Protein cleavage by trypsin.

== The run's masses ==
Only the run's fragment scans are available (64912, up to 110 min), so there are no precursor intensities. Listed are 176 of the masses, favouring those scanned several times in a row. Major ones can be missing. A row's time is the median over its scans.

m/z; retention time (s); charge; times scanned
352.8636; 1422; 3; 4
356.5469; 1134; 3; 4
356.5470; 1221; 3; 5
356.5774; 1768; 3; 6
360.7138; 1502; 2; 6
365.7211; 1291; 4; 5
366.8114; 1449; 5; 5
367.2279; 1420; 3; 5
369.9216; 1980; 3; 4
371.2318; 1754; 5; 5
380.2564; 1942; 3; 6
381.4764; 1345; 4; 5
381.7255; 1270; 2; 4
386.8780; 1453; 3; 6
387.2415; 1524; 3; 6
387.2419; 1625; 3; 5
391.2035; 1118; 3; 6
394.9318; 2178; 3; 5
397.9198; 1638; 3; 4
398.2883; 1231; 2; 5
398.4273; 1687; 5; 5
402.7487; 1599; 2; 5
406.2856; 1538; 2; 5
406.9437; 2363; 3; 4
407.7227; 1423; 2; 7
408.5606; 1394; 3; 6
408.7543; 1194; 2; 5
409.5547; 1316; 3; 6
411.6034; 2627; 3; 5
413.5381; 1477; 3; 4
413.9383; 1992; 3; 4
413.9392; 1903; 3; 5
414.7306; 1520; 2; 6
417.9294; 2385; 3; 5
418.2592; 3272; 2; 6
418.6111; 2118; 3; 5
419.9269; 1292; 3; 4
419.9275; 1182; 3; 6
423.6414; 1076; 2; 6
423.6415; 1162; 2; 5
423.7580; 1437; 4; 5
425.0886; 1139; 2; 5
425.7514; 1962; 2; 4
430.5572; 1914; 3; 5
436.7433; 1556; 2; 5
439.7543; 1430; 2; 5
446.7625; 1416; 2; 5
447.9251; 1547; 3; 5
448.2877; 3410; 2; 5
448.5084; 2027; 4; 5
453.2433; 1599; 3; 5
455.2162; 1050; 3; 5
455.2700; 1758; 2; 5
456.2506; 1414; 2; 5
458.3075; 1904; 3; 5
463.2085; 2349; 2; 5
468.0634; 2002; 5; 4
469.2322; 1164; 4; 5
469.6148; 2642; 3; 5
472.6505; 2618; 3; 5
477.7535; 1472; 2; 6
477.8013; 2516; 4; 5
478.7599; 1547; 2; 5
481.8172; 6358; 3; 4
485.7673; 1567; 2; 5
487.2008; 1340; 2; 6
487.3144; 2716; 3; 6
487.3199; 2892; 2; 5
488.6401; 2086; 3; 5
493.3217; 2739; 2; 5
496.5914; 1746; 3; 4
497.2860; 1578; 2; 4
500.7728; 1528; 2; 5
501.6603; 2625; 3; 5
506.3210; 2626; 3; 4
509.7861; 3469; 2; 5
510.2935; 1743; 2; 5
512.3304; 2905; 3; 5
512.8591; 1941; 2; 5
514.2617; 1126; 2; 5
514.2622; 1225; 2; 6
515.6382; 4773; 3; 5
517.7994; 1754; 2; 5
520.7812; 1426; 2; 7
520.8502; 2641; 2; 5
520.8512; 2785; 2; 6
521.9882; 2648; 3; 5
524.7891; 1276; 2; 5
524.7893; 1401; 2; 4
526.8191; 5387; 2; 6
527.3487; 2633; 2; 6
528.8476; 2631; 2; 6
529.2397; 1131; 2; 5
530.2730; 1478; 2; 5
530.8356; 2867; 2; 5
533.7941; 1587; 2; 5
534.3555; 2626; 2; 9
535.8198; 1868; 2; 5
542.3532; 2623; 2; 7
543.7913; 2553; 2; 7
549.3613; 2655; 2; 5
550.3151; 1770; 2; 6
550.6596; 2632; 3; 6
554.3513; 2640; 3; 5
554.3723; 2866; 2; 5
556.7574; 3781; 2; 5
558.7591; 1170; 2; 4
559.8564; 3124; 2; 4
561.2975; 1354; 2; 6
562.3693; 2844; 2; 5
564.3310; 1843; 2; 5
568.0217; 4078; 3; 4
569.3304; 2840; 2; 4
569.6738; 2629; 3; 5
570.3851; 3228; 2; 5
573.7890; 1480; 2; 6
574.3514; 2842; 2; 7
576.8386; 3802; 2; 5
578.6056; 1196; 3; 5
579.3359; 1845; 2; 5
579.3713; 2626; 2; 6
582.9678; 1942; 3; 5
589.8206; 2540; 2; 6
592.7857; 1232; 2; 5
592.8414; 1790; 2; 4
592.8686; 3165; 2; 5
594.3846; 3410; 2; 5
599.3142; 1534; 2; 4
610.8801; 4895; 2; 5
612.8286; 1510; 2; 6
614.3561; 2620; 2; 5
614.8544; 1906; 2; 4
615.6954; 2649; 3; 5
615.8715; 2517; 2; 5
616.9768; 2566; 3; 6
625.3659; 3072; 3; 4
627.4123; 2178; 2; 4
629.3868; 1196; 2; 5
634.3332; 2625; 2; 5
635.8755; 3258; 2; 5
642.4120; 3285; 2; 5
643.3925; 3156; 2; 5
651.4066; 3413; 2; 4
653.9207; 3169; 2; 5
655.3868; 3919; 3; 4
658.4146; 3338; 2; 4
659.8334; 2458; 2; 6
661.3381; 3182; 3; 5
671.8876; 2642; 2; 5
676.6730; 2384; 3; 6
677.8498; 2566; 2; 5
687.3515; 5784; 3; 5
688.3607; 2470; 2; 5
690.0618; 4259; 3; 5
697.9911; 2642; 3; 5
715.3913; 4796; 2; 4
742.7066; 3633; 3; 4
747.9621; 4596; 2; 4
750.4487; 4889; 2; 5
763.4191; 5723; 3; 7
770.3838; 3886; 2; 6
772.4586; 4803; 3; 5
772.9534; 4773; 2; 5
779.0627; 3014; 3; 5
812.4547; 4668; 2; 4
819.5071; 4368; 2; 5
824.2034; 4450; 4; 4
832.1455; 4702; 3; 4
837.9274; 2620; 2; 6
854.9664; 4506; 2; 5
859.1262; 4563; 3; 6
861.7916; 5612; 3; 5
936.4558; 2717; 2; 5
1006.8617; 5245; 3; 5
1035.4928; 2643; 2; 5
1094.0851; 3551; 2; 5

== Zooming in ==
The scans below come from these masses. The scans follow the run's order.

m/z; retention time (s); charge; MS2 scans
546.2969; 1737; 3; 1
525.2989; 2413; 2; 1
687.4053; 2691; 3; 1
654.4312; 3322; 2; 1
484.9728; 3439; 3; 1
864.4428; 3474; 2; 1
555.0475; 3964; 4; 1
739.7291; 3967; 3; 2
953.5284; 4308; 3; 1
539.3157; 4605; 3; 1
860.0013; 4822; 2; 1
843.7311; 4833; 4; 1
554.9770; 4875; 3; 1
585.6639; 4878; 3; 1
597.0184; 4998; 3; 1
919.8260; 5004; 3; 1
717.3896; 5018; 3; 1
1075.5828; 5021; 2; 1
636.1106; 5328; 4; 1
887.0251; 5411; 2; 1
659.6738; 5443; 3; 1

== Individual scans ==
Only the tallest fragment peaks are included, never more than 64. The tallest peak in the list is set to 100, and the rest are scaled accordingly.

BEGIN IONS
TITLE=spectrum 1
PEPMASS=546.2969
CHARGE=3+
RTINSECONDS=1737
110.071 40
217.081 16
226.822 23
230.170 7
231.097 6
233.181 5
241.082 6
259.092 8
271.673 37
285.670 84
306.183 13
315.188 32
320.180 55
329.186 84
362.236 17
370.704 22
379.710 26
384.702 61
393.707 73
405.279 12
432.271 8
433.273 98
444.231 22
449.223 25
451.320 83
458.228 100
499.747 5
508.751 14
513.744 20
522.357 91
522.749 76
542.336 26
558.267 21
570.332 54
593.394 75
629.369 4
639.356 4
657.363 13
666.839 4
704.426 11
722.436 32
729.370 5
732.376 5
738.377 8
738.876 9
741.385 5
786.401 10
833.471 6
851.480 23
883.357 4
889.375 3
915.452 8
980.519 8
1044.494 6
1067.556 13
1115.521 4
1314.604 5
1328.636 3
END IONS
Candidate sequences:
#1 (+304.21)-GAHSEEEAAK(+304.21) (prob. 0.99)
Assignments:
- y1, 451.320
- y2, 522.357
- y3, 593.394
- y4, 722.436
- y5, 851.480
- y6, 980.519
- y7, 1067.556
- b1, 362.236
- b2, 433.273
- b3, 570.332
- b3++, 285.670
- b4, 657.363
- b4++, 329.186
- b5, 786.401
- b5++, 393.707
- b6, 915.452
- b6++, 458.228
- b7, 1044.494
- b7++, 522.749
- b8, 1115.521
- b8++, 558.267
- y4-H2O, 704.426
- y5-H2O, 833.471
- b4-H2O, 639.356
- b4-H2O++, 320.180
- b5-H2O++, 384.702
- b6-H2O++, 449.223
- b7-H2O++, 513.744
- a2, 405.279
- a3, 542.336
- a4, 629.369
- int. SE, 217.081
- int. EE-CO, 231.097
- int. EE-H2O, 241.082
- int. EE, 259.092
- imm H, 110.071

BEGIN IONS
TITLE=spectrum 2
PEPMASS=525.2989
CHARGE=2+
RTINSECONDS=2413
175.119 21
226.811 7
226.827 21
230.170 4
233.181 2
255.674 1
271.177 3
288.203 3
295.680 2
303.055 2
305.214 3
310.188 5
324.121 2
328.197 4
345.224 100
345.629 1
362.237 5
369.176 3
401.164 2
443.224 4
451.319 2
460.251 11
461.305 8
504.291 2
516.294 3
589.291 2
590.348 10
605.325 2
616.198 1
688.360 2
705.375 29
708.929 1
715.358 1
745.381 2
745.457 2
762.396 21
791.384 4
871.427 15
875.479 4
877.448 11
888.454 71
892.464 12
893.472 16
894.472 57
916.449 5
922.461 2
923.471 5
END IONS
Candidate sequences:
#1 (+304.21)-GVEN(+0.98)GLR (prob. 0.99)
Assignments:
- y1, 175.119
- y2, 288.203
- y3, 345.224
- y4, 460.251
- y5, 589.291
- y6, 688.360
- b1, 362.237
- b2, 461.305
- b3, 590.348
- b4, 705.375
- b5, 762.396
- b6, 875.479
- y2-NH3, 271.177
- y3-NH3, 328.197
- y4-NH3, 443.224
- parent-H2O++, 516.294
- int. VEN(+0.98)G, 401.164
- tag ion, 305.214

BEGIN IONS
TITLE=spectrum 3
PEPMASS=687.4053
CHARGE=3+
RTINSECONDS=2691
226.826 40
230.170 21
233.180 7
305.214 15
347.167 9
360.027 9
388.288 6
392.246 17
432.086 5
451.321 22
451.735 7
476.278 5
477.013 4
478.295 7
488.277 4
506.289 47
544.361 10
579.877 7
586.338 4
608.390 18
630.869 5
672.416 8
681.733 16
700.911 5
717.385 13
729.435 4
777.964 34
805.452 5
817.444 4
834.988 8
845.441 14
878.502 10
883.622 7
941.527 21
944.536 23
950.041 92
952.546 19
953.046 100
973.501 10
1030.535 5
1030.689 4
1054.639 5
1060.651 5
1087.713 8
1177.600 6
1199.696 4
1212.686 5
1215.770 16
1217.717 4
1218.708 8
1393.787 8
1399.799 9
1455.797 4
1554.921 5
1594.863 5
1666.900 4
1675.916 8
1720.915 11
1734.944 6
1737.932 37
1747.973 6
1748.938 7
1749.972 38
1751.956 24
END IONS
Candidate sequences:
#1 (+304.21)-SNPNQGAGFK(+304.21)K(+304.21) (prob. 0.99)
Assignments:
- y1, 451.321
- y2, 883.622
- y3, 1030.689
- y4, 1087.713
- y4++, 544.361
- y5++, 579.877
- y6, 1215.770
- y6++, 608.390
- y7++, 672.416
- y8++, 729.435
- y9, 1554.921
- y9++, 777.964
- y10++, 834.988
- b1, 392.246
- b2, 506.289
- b4, 717.385
- b5, 845.441
- b7, 973.501
- b9, 1177.600
- b10++, 805.452
- b2-H2O, 488.277
- a2, 478.295
- a5, 817.444
- parent-NH3+++, 681.733
- tag ion, 305.214

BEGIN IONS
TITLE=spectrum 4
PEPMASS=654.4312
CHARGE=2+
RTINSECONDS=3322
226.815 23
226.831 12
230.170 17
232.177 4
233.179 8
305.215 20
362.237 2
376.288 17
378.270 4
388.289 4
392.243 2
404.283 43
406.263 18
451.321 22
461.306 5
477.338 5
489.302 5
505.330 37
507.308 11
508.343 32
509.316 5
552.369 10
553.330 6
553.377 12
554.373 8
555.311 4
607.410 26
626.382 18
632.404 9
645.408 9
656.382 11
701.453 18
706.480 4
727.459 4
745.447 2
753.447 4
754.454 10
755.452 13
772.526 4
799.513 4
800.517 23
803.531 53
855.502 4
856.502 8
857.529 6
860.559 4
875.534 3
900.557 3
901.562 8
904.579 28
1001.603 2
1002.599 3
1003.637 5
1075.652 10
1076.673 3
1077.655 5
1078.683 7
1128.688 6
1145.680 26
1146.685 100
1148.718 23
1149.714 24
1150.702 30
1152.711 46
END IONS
Candidate sequences:
#1 (+304.21)-VTPVVGK(+304.21) (prob. 0.99)
Assignments:
- y1, 451.321
- y2, 508.343
- y3, 607.410
- y4, 706.480
- y5, 803.531
- y6, 904.579
- b1, 404.283
- b2, 505.330
- b4, 701.453
- b5, 800.517
- a1, 376.288
- a2, 477.338
- a5, 772.526
- tag ion, 305.215

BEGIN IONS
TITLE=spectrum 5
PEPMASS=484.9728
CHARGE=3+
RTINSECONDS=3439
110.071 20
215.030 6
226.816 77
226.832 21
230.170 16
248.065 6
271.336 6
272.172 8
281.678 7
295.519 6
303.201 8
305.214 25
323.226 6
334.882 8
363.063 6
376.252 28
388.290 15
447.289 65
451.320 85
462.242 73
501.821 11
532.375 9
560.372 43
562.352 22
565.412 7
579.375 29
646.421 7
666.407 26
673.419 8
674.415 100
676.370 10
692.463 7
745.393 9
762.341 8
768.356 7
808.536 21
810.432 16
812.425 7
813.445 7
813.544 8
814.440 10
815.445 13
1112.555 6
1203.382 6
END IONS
Candidate sequences:
#1 (+304.21)-AALNLSQK(+304.21) (prob. 0.99)
Assignments:
- y1, 451.320
- y2, 579.375
- y3, 666.407
- b1, 376.252
- b2, 447.289
- b3, 560.372
- b4, 674.415
- y2-NH3, 562.352
- y2-NH3++, 281.678
- a3, 532.375
- a4, 646.421
- tag ion, 305.214

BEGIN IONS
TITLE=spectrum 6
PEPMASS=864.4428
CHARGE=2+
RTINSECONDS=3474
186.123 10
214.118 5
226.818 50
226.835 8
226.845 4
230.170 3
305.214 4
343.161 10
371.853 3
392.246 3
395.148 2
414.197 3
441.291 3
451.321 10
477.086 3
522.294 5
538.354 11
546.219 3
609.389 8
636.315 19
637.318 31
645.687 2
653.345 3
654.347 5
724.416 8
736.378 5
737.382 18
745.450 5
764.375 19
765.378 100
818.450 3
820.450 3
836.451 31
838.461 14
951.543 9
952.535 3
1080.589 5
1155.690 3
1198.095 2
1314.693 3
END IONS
Candidate sequences:
#1 NVEASFELNDASK(+304.21) (prob. 0.99)
Assignments:
- y1, 451.321
- y2, 538.354
- y3, 609.389
- y4, 724.416
- y5, 838.461
- y6, 951.543
- y7, 1080.589
- y9, 1314.693
- b2, 214.118
- b3, 343.161
- b4, 414.197
- y5-H2O, 820.450
- a2, 186.123
- tag ion, 305.214

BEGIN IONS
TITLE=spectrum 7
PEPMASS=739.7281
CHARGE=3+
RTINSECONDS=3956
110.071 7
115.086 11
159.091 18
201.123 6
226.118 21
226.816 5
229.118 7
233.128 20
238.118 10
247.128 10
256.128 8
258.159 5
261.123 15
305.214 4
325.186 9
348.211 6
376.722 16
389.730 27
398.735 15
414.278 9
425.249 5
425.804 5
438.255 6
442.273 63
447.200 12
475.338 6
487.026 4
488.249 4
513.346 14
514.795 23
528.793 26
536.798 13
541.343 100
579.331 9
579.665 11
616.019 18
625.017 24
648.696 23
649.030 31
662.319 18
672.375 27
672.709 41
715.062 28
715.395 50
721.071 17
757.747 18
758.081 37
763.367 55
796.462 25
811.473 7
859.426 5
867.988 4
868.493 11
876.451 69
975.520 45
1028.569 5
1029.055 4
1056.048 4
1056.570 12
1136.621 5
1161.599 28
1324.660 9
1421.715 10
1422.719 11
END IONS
Candidate sequences:
#1 (+304.21)-HVPGTPYWVITNTNTGR (prob. 0.99)
Assignments:
- y6, 662.319
- y7, 763.367
- y8, 876.451
- y9, 975.520
- y10, 1161.599
- y11, 1324.660
- y12, 1421.715
- b1, 442.273
- b2, 541.343
- b4++, 348.211
- b5, 796.462
- b5++, 398.735
- b7, 1056.570
- b7++, 528.793
- y8-NH3, 859.426
- b5-H2O++, 389.730
- b6-H2O++, 438.255
- a1, 414.278
- a2, 513.346
- int. PY-CO, 233.128
- int. PGT-H2O, 238.118
- int. PGT, 256.128
- int. PY, 261.123
- int. PYW, 447.200
- imm H, 110.071
- imm W, 159.091
- tag ion, 305.214
- y12 iso1, 1422.719

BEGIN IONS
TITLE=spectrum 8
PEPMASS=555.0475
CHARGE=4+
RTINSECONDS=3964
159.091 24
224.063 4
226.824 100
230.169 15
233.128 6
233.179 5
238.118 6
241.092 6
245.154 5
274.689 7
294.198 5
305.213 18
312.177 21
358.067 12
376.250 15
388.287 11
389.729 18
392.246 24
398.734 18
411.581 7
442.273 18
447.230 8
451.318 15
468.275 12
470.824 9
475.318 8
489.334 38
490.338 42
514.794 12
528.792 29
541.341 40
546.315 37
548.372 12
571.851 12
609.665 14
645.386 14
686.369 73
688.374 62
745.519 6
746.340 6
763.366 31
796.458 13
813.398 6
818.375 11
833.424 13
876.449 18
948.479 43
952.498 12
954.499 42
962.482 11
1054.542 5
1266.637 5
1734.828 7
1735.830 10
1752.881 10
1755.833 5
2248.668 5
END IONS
Same neutral mass as scan 7, at another charge and at about the same time. Recurring here: that scan's b1, b2, b5, b5++, b7++, y7 and y8.
Candidate sequences:
#1 (+304.21)-HVPGTPYWVITNTNTGR (prob. 0.90)
Assignments:
- y4, 447.230
- y7, 763.366
- y8, 876.449
- b1, 442.273
- b2, 541.341
- b5, 796.458
- b5++, 398.734
- b7++, 528.792
- y7-NH3, 746.340
- b5-H2O++, 389.729
- imm W, 159.091
- tag ion, 305.213

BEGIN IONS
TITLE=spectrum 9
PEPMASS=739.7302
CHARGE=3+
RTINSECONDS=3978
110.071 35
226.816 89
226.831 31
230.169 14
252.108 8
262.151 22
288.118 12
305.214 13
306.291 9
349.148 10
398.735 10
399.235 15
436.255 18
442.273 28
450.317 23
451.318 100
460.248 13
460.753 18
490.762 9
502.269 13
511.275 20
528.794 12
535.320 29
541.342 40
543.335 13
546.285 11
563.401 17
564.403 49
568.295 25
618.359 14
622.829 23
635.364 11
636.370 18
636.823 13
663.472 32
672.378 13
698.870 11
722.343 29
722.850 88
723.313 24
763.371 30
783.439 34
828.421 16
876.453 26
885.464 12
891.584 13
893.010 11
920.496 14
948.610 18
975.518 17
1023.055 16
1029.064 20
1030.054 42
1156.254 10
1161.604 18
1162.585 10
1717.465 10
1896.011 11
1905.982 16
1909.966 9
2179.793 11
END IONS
Same precursor as scan 7 and at about the same time. Recurring here: that scan's b1, b2, b5++, b7++, y7, y8, y9 and y10.
Candidate sequences:
#1 (+304.21)-HVPGTPYWVITNTNTGR (prob. 0.90)
Assignments:
- y7, 763.371
- y8, 876.453
- y9, 975.518
- y10, 1161.604
- b1, 442.273
- b2, 541.342
- b5++, 398.735
- b7++, 528.794
- imm H, 110.071
- tag ion, 305.214

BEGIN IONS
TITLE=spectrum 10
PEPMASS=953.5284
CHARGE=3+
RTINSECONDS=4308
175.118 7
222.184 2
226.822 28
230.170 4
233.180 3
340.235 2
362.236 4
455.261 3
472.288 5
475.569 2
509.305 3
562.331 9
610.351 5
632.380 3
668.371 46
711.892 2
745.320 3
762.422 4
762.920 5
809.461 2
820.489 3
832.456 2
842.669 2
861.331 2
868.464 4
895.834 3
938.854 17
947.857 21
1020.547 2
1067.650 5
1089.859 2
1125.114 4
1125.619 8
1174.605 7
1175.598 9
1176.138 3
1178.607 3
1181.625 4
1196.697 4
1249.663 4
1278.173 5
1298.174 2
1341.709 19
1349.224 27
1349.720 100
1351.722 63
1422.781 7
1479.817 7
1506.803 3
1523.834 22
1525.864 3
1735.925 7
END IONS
Candidate sequences:
#1 (+304.21)-GFTPLFRPDTPEEYK(+304.21)PTVR (prob. 0.99)
Assignments:
- y1, 175.118
- y4, 472.288
- y6, 1067.650
- y7, 1196.697
- y9, 1422.781
- y9++, 711.892
- y10, 1523.834
- y10++, 762.422
- y12, 1735.925
- y12++, 868.464
- y16++, 1125.114
- b1, 362.236
- b2, 509.305
- b3, 610.351
- b5, 820.489
- b7++, 562.331
- b9++, 668.371
- y4-NH3, 455.261
- y10-NH3, 1506.803
- parent-NH3+++, 947.857
- y10++ iso1, 762.920
- y16++ iso1, 1125.619

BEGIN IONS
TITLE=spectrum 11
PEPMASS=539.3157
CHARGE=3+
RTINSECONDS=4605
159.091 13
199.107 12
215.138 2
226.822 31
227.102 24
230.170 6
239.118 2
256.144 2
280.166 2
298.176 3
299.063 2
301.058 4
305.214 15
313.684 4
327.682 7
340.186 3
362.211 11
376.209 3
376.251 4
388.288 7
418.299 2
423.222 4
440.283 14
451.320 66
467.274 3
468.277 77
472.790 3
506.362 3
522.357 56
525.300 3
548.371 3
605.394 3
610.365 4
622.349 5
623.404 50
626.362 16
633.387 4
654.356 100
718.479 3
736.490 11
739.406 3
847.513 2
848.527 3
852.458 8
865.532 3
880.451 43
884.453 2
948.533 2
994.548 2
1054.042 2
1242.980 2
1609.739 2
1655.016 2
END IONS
Candidate sequences:
#1 (+304.21)-YWPELTAK(+304.21) (prob. 0.99)
Assignments:
- y1, 451.320
- y2, 522.357
- y3, 623.404
- y4, 736.490
- y5, 865.532
- b1, 468.277
- b2, 654.356
- b4, 880.451
- y3-H2O, 605.394
- y4-H2O, 718.479
- y5-H2O, 847.513
- y6-H2O++, 472.790
- a1, 440.283
- a2, 626.362
- a4, 852.458
- int. PE-CO, 199.107
- int. LT, 215.138
- int. PE, 227.102
- int. PEL, 340.186
- imm W, 159.091
- tag ion, 305.214

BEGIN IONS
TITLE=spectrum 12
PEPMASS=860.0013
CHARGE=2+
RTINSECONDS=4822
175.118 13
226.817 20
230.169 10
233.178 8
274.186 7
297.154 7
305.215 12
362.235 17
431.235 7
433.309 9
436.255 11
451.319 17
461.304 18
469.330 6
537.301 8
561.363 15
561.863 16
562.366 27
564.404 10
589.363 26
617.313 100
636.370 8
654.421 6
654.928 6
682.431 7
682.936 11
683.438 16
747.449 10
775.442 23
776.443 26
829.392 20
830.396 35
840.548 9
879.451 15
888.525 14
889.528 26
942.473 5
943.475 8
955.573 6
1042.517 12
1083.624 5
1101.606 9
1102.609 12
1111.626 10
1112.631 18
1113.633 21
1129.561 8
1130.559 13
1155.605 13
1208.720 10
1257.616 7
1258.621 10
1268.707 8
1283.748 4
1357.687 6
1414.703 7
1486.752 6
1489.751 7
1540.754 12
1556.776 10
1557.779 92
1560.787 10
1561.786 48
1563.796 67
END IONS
Candidate sequences:
#1 (+304.21)-MTVQDYLLK(+304.21) (prob. 0.90)
Assignments:
- y1, 451.319
- y2, 564.404
- y4, 840.548
- y5, 955.573
- y6, 1083.624
- y8, 1283.748
- b1, 436.255
- b2, 537.301
- b3, 636.370
- b5, 879.451
- b6, 1042.517
- b7, 1155.605
- y1-H2O, 433.309
- tag ion, 305.215
Likely interfering peptide: (+304.21)-GVQWIPDWGQAR (2+), giving y1 175.118, y4 431.235, b2 461.304, b3 589.363, y5 617.313, b4 775.442, y7 829.392, b5 888.525, y8 942.473

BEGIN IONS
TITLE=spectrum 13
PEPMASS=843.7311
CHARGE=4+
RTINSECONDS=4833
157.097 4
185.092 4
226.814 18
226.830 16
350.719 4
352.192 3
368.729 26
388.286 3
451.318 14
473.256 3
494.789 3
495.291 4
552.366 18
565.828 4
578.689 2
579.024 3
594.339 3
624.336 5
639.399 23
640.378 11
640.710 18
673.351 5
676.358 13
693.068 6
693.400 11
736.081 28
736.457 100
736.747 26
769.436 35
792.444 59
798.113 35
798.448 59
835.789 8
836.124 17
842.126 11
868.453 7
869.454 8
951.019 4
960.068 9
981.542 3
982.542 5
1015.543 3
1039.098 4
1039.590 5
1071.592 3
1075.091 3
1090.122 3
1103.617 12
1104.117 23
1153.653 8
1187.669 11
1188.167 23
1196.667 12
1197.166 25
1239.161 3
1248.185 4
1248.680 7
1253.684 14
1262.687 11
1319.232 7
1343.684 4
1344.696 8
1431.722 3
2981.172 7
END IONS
Candidate sequences:
#1 (+304.21)-VRDALEAAGLK(+304.21)ADSAEVSMIPSTK(+304.21) (prob. 0.90)
Assignments:
- y1, 451.318
- y2, 552.366
- y3, 639.399
- y4, 736.457
- y4++, 368.729
- b6++, 494.789
- b8++, 565.828
- b9, 1187.669
- b9++, 594.339
- b13++, 960.068
- b13+++, 640.378
- b15++, 1039.098
- b15+++, 693.068
- b16++, 1103.617
- b16+++, 736.081
- b18++, 1196.667
- b18+++, 798.113
- y19-H2O++, 1248.185
- y19-NH3++, 1248.680
- b18-NH3++, 1188.167
- b19-NH3++, 1253.684
- int. PS-CO, 157.097
- int. PS, 185.092
- b13+++ iso1, 640.710
- b15+++ iso1, 693.400
- b18+++ iso1, 798.448
- b16++ iso1, 1104.117
- b18++ iso1, 1197.166

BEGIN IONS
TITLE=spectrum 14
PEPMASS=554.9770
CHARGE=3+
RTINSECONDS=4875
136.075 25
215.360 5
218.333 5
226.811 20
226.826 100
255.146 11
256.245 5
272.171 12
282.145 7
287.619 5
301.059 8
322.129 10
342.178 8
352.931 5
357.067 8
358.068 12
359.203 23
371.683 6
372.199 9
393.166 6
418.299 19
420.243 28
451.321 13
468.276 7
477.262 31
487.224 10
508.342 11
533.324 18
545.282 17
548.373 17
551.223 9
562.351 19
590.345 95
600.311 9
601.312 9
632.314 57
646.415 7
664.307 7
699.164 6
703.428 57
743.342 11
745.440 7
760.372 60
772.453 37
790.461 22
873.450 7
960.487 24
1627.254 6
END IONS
Candidate sequences:
#1 (+304.21)-N(+0.98)GLLSIQSWSPR (prob. 0.99)
Assignments:
- y2, 272.171
- y3, 359.203
- y4, 545.282
- y5, 632.314
- y6, 760.372
- y7, 873.450
- y8, 960.487
- b1, 420.243
- b2, 477.262
- b3, 590.345
- b4, 703.428
- b5, 790.461
- y2-NH3, 255.146
- y3-NH3, 342.178
- y6-NH3, 743.342
- y6-H2O++, 371.683
- b5-H2O, 772.453
- a3, 562.351

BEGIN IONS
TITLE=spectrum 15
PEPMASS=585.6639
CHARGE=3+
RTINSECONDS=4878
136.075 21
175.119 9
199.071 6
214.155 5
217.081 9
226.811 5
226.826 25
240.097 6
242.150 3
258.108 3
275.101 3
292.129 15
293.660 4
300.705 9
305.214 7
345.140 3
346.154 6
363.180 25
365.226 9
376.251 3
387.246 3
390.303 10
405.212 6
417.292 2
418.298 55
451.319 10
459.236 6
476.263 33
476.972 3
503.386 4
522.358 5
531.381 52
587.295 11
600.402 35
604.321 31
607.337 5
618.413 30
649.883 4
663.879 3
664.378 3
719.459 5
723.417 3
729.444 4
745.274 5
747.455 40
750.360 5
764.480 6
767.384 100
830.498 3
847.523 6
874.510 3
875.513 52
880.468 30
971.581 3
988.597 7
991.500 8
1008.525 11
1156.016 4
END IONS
Candidate sequences:
#1 (+304.21)-LISEQIYQIGMR (prob. 0.99)
Assignments:
- y1, 175.119
- y3, 363.180
- y4, 476.263
- y5, 604.321
- y6, 767.384
- y7, 880.468
- y8, 1008.525
- b1, 418.298
- b2, 531.381
- b3, 618.413
- b4, 747.455
- b5, 875.513
- b6, 988.597
- y3-NH3, 346.154
- y4-NH3, 459.236
- y5-NH3, 587.295
- y6-NH3, 750.360
- y8-NH3, 991.500
- b3-H2O, 600.402
- b4-H2O, 729.444
- a1, 390.303
- a2, 503.386
- a4, 719.459
- a5, 847.523
- int. SE-H2O, 199.071
- int. QI-CO, 214.155
- int. SE, 217.081
- int. EQ-H2O, 240.097
- int. QI, 242.150
- int. EQ, 258.108
- int. YQ, 292.129
- int. SEQ, 345.140
- int. QIY, 405.212
- imm Y, 136.075
- tag ion, 305.214

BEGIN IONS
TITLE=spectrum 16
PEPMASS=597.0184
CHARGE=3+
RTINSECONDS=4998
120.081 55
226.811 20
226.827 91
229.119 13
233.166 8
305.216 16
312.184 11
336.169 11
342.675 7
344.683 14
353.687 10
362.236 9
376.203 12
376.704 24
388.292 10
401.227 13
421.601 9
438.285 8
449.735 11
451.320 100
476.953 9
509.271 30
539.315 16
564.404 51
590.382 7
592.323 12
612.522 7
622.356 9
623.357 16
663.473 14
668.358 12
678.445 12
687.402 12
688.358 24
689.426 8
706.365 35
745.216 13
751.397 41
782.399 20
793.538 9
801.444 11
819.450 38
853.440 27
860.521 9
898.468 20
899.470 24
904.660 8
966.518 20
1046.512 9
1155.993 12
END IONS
Candidate sequences:
#1 (+304.21)-GM(+15.99)IEFVEVLK(+304.21) (prob. 0.99)
Assignments:
- y1, 451.320
- y2, 564.404
- y3, 663.473
- b1, 362.236
- b2, 509.271
- b3, 622.356
- b4, 751.397
- b5, 898.468
- b4-CH4SO, 687.402
- imm F, 120.081
- tag ion, 305.216

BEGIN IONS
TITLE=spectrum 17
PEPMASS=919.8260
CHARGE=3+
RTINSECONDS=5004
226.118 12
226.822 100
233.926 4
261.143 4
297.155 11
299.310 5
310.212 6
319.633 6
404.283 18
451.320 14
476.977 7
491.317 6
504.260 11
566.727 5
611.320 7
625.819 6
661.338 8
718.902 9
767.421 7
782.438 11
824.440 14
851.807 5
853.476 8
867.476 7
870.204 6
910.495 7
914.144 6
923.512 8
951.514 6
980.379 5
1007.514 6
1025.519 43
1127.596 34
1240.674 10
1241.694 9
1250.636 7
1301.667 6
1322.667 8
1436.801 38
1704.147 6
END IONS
Candidate sequences:
#1 (+304.21)-VSFGSQDPQAPVLGFVGGVHGLER (prob. 0.99)
Assignments:
- y5, 611.320
- y7, 767.421
- y8, 824.440
- y9, 923.512
- y11, 1127.596
- y12, 1240.674
- y14, 1436.801
- y14++, 718.902
- b1, 404.283
- b2, 491.317
- b5, 782.438
- b6, 910.495
- b7, 1025.519
- b9, 1250.636
- b7-H2O, 1007.514
- parent-NH3+++, 914.144
- int. PQ, 226.118
- int. PQA, 297.155
- int. PVL, 310.212

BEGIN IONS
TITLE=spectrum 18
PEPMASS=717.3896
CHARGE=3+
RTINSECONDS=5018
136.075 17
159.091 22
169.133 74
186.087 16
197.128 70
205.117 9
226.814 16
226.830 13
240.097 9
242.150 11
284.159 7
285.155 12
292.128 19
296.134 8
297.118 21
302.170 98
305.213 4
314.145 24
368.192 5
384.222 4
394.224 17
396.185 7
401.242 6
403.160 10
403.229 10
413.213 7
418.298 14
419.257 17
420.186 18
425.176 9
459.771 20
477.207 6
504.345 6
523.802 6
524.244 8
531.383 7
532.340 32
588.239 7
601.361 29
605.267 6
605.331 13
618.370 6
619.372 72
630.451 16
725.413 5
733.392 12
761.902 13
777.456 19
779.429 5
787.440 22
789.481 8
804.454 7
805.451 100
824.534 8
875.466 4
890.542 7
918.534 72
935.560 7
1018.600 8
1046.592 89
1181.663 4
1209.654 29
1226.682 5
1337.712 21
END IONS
Candidate sequences:
#1 (+304.21)-NLSWLQYQQGQVVPVS (prob. 0.99)
Assignments:
- y2, 205.117
- y3, 302.170
- y4, 401.242
- b1, 419.257
- b2, 532.340
- b3, 619.372
- b4, 805.451
- b5, 918.534
- b6, 1046.592
- b7, 1209.654
- b8, 1337.712
- y3-H2O, 284.159
- b3-H2O, 601.361
- b4-H2O, 787.440
- a2, 504.345
- a4, 777.456
- a5, 890.542
- a6, 1018.600
- a7, 1181.663
- int. VP-CO, 169.133
- int. QG, 186.087
- int. VP, 197.128
- int. LQ, 242.150
- int. GQV, 285.155
- int. QY, 292.128
- int. QQG, 314.145
- int. GQVV, 384.222
- int. QGQV, 413.213
- int. QYQ, 420.186
- int. YQQG, 477.207
- imm Y, 136.075
- imm W, 159.091
- tag ion, 305.213

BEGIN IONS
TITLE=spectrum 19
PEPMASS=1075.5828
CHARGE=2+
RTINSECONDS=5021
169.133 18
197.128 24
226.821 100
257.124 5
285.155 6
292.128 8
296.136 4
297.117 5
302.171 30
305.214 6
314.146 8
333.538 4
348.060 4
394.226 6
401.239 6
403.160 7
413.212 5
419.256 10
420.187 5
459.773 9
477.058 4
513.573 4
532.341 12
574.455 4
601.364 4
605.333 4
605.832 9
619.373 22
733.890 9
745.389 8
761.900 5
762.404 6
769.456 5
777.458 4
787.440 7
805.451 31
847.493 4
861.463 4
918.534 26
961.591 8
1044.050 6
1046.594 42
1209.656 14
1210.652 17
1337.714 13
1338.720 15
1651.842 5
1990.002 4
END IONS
The same neutral mass as scan 18, at another charge and at about the same time. Recurring here: that scan's b3, b4, b5, b6, b7, b8, y3 and y4.
Candidate sequences:
#1 (+304.21)-NLSWLQYQQGQVVPVS (prob. 0.99)
Assignments:
- y3, 302.171
- y4, 401.239
- b1, 419.256
- b2, 532.341
- b3, 619.373
- b4, 805.451
- b5, 918.534
- b6, 1046.594
- b7, 1209.656
- b8, 1337.714
- b3-H2O, 601.364
- b4-H2O, 787.440
- a4, 777.458
- int. GQV, 285.155
- int. QQG, 314.146
- int. QGQV, 413.212
- int. QYQ, 420.187
- tag ion, 305.214
- b7 iso1, 1210.652
- b8 iso1, 1338.720

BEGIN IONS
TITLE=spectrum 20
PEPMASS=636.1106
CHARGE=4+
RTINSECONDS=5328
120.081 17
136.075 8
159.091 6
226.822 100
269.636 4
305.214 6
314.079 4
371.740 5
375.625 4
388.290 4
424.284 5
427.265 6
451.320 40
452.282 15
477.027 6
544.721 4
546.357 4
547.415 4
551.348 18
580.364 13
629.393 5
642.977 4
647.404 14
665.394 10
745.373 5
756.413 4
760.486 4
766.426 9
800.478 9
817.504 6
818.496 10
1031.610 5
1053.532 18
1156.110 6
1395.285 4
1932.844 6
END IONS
Candidate sequences:
#1 (+304.21)-AGLTLGVDPLGGSGIEYWK(+304.21) (prob. 0.90)
Assignments:
- y1, 451.320
- y3, 800.478
- b3, 546.357
- b4, 647.404
- b5, 760.486
- b6, 817.504
- b8, 1031.610
- b4-H2O, 629.393
- imm Y, 136.075
- imm W, 159.091
- tag ion, 305.214

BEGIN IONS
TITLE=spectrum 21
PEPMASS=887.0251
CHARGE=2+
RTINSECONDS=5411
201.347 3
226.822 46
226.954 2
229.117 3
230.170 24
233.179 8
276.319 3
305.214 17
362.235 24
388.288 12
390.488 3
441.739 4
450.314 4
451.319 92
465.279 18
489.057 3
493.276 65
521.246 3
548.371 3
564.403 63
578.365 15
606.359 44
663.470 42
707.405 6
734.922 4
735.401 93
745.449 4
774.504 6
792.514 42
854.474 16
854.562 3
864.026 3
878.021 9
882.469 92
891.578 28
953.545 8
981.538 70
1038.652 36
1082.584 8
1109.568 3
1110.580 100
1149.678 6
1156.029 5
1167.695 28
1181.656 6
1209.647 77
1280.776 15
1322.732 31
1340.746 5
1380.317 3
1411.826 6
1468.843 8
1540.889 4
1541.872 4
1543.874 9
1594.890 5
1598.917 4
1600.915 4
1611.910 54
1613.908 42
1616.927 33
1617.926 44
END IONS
Against scan 16, this peptide measures about 16.00 Da lighter. Recurring here: scan 16's b1, y1, y2 and y3. Shifted by that mass: that scan's b2 to 493.276, b3 to 606.359, b4 to 735.401, b5 to 882.469.
Candidate sequences:
#1 (+304.21)-GMIEFVEVLK(+304.21) (prob. 0.99)
Assignments:
- y1, 451.319
- y2, 564.403
- y3, 663.470
- y4, 792.514
- y5, 891.578
- y6, 1038.652
- y7, 1167.695
- y8, 1280.776
- y9, 1411.826
- b1, 362.235
- b2, 493.276
- b3, 606.359
- b4, 735.401
- b5, 882.469
- b6, 981.538
- b7, 1110.580
- b8, 1209.647
- b9, 1322.732
- y4-H2O, 774.504
- y7-H2O, 1149.678
- a2, 465.279
- a3, 578.365
- a4, 707.405
- a5, 854.474
- a6, 953.545
- a7, 1082.584
- a8, 1181.656
- parent-H2O++, 878.021
- int. VE, 229.117
- int. MIEF, 521.246
- tag ion, 305.214

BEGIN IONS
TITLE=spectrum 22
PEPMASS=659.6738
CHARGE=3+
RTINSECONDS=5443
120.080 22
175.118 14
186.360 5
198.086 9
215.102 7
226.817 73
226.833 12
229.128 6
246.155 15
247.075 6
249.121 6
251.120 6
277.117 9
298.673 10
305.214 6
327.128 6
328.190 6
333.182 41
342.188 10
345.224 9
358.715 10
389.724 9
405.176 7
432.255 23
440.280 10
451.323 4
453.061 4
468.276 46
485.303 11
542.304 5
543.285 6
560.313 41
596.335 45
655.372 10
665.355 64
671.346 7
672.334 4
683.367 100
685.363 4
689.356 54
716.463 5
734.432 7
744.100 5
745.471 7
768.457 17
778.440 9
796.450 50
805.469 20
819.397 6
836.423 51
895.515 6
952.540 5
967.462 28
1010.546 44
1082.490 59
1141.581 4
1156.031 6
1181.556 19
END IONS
Candidate sequences:
#1 (+304.21)-YQSLVDMFEQSVAR (prob. 0.99)
Assignments:
- y1, 175.118
- y2, 246.155
- y3, 345.224
- y4, 432.255
- y5, 560.313
- y6, 689.356
- y7, 836.423
- y8, 967.462
- y9, 1082.490
- y10, 1181.556
- b1, 468.276
- b2, 596.335
- b3, 683.367
- b4, 796.450
- b5, 895.515
- b6, 1010.546
- b7, 1141.581
- y2-NH3, 229.128
- y5-H2O, 542.304
- y5-NH3, 543.285
- y6-H2O, 671.346
- y6-NH3, 672.334
- y7-NH3, 819.397
- b3-H2O, 665.355
- b4-H2O, 778.440
- a1, 440.280
- a3, 655.372
- a4, 768.457
- int. VD, 215.102
- int. DM, 247.075
- int. FE-CO, 249.121
- int. FE, 277.117
- int. FEQ, 405.176
- imm F, 120.080
- tag ion, 305.214

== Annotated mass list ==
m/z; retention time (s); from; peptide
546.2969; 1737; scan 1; (+304.21)-GAHSEEEAAK(+304.21)
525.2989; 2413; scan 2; (+304.21)-GVEN(+0.98)GLR
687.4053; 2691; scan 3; (+304.21)-SNPNQGAGFK(+304.21)K(+304.21)
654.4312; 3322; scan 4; (+304.21)-VTPVVGK(+304.21)
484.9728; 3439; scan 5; (+304.21)-AALNLSQK(+304.21)
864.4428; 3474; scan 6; NVEASFELNDASK(+304.21)
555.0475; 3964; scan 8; (+304.21)-HVPGTPYWVITNTNTGR
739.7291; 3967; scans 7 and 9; (+304.21)-HVPGTPYWVITNTNTGR
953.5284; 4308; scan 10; (+304.21)-GFTPLFRPDTPEEYK(+304.21)PTVR
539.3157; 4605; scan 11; (+304.21)-YWPELTAK(+304.21)
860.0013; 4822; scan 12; (+304.21)-MTVQDYLLK(+304.21)
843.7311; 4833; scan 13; (+304.21)-VRDALEAAGLK(+304.21)ADSAEVSMIPSTK(+304.21)
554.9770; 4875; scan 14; (+304.21)-N(+0.98)GLLSIQSWSPR
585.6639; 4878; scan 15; (+304.21)-LISEQIYQIGMR
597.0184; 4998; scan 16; (+304.21)-GM(+15.99)IEFVEVLK(+304.21)
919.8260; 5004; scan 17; (+304.21)-VSFGSQDPQAPVLGFVGGVHGLER
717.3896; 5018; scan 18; (+304.21)-NLSWLQYQQGQVVPVS
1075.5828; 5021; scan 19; (+304.21)-NLSWLQYQQGQVVPVS
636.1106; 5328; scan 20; (+304.21)-AGLTLGVDPLGGSGIEYWK(+304.21)
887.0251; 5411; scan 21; (+304.21)-GMIEFVEVLK(+304.21)
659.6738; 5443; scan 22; (+304.21)-YQSLVDMFEQSVAR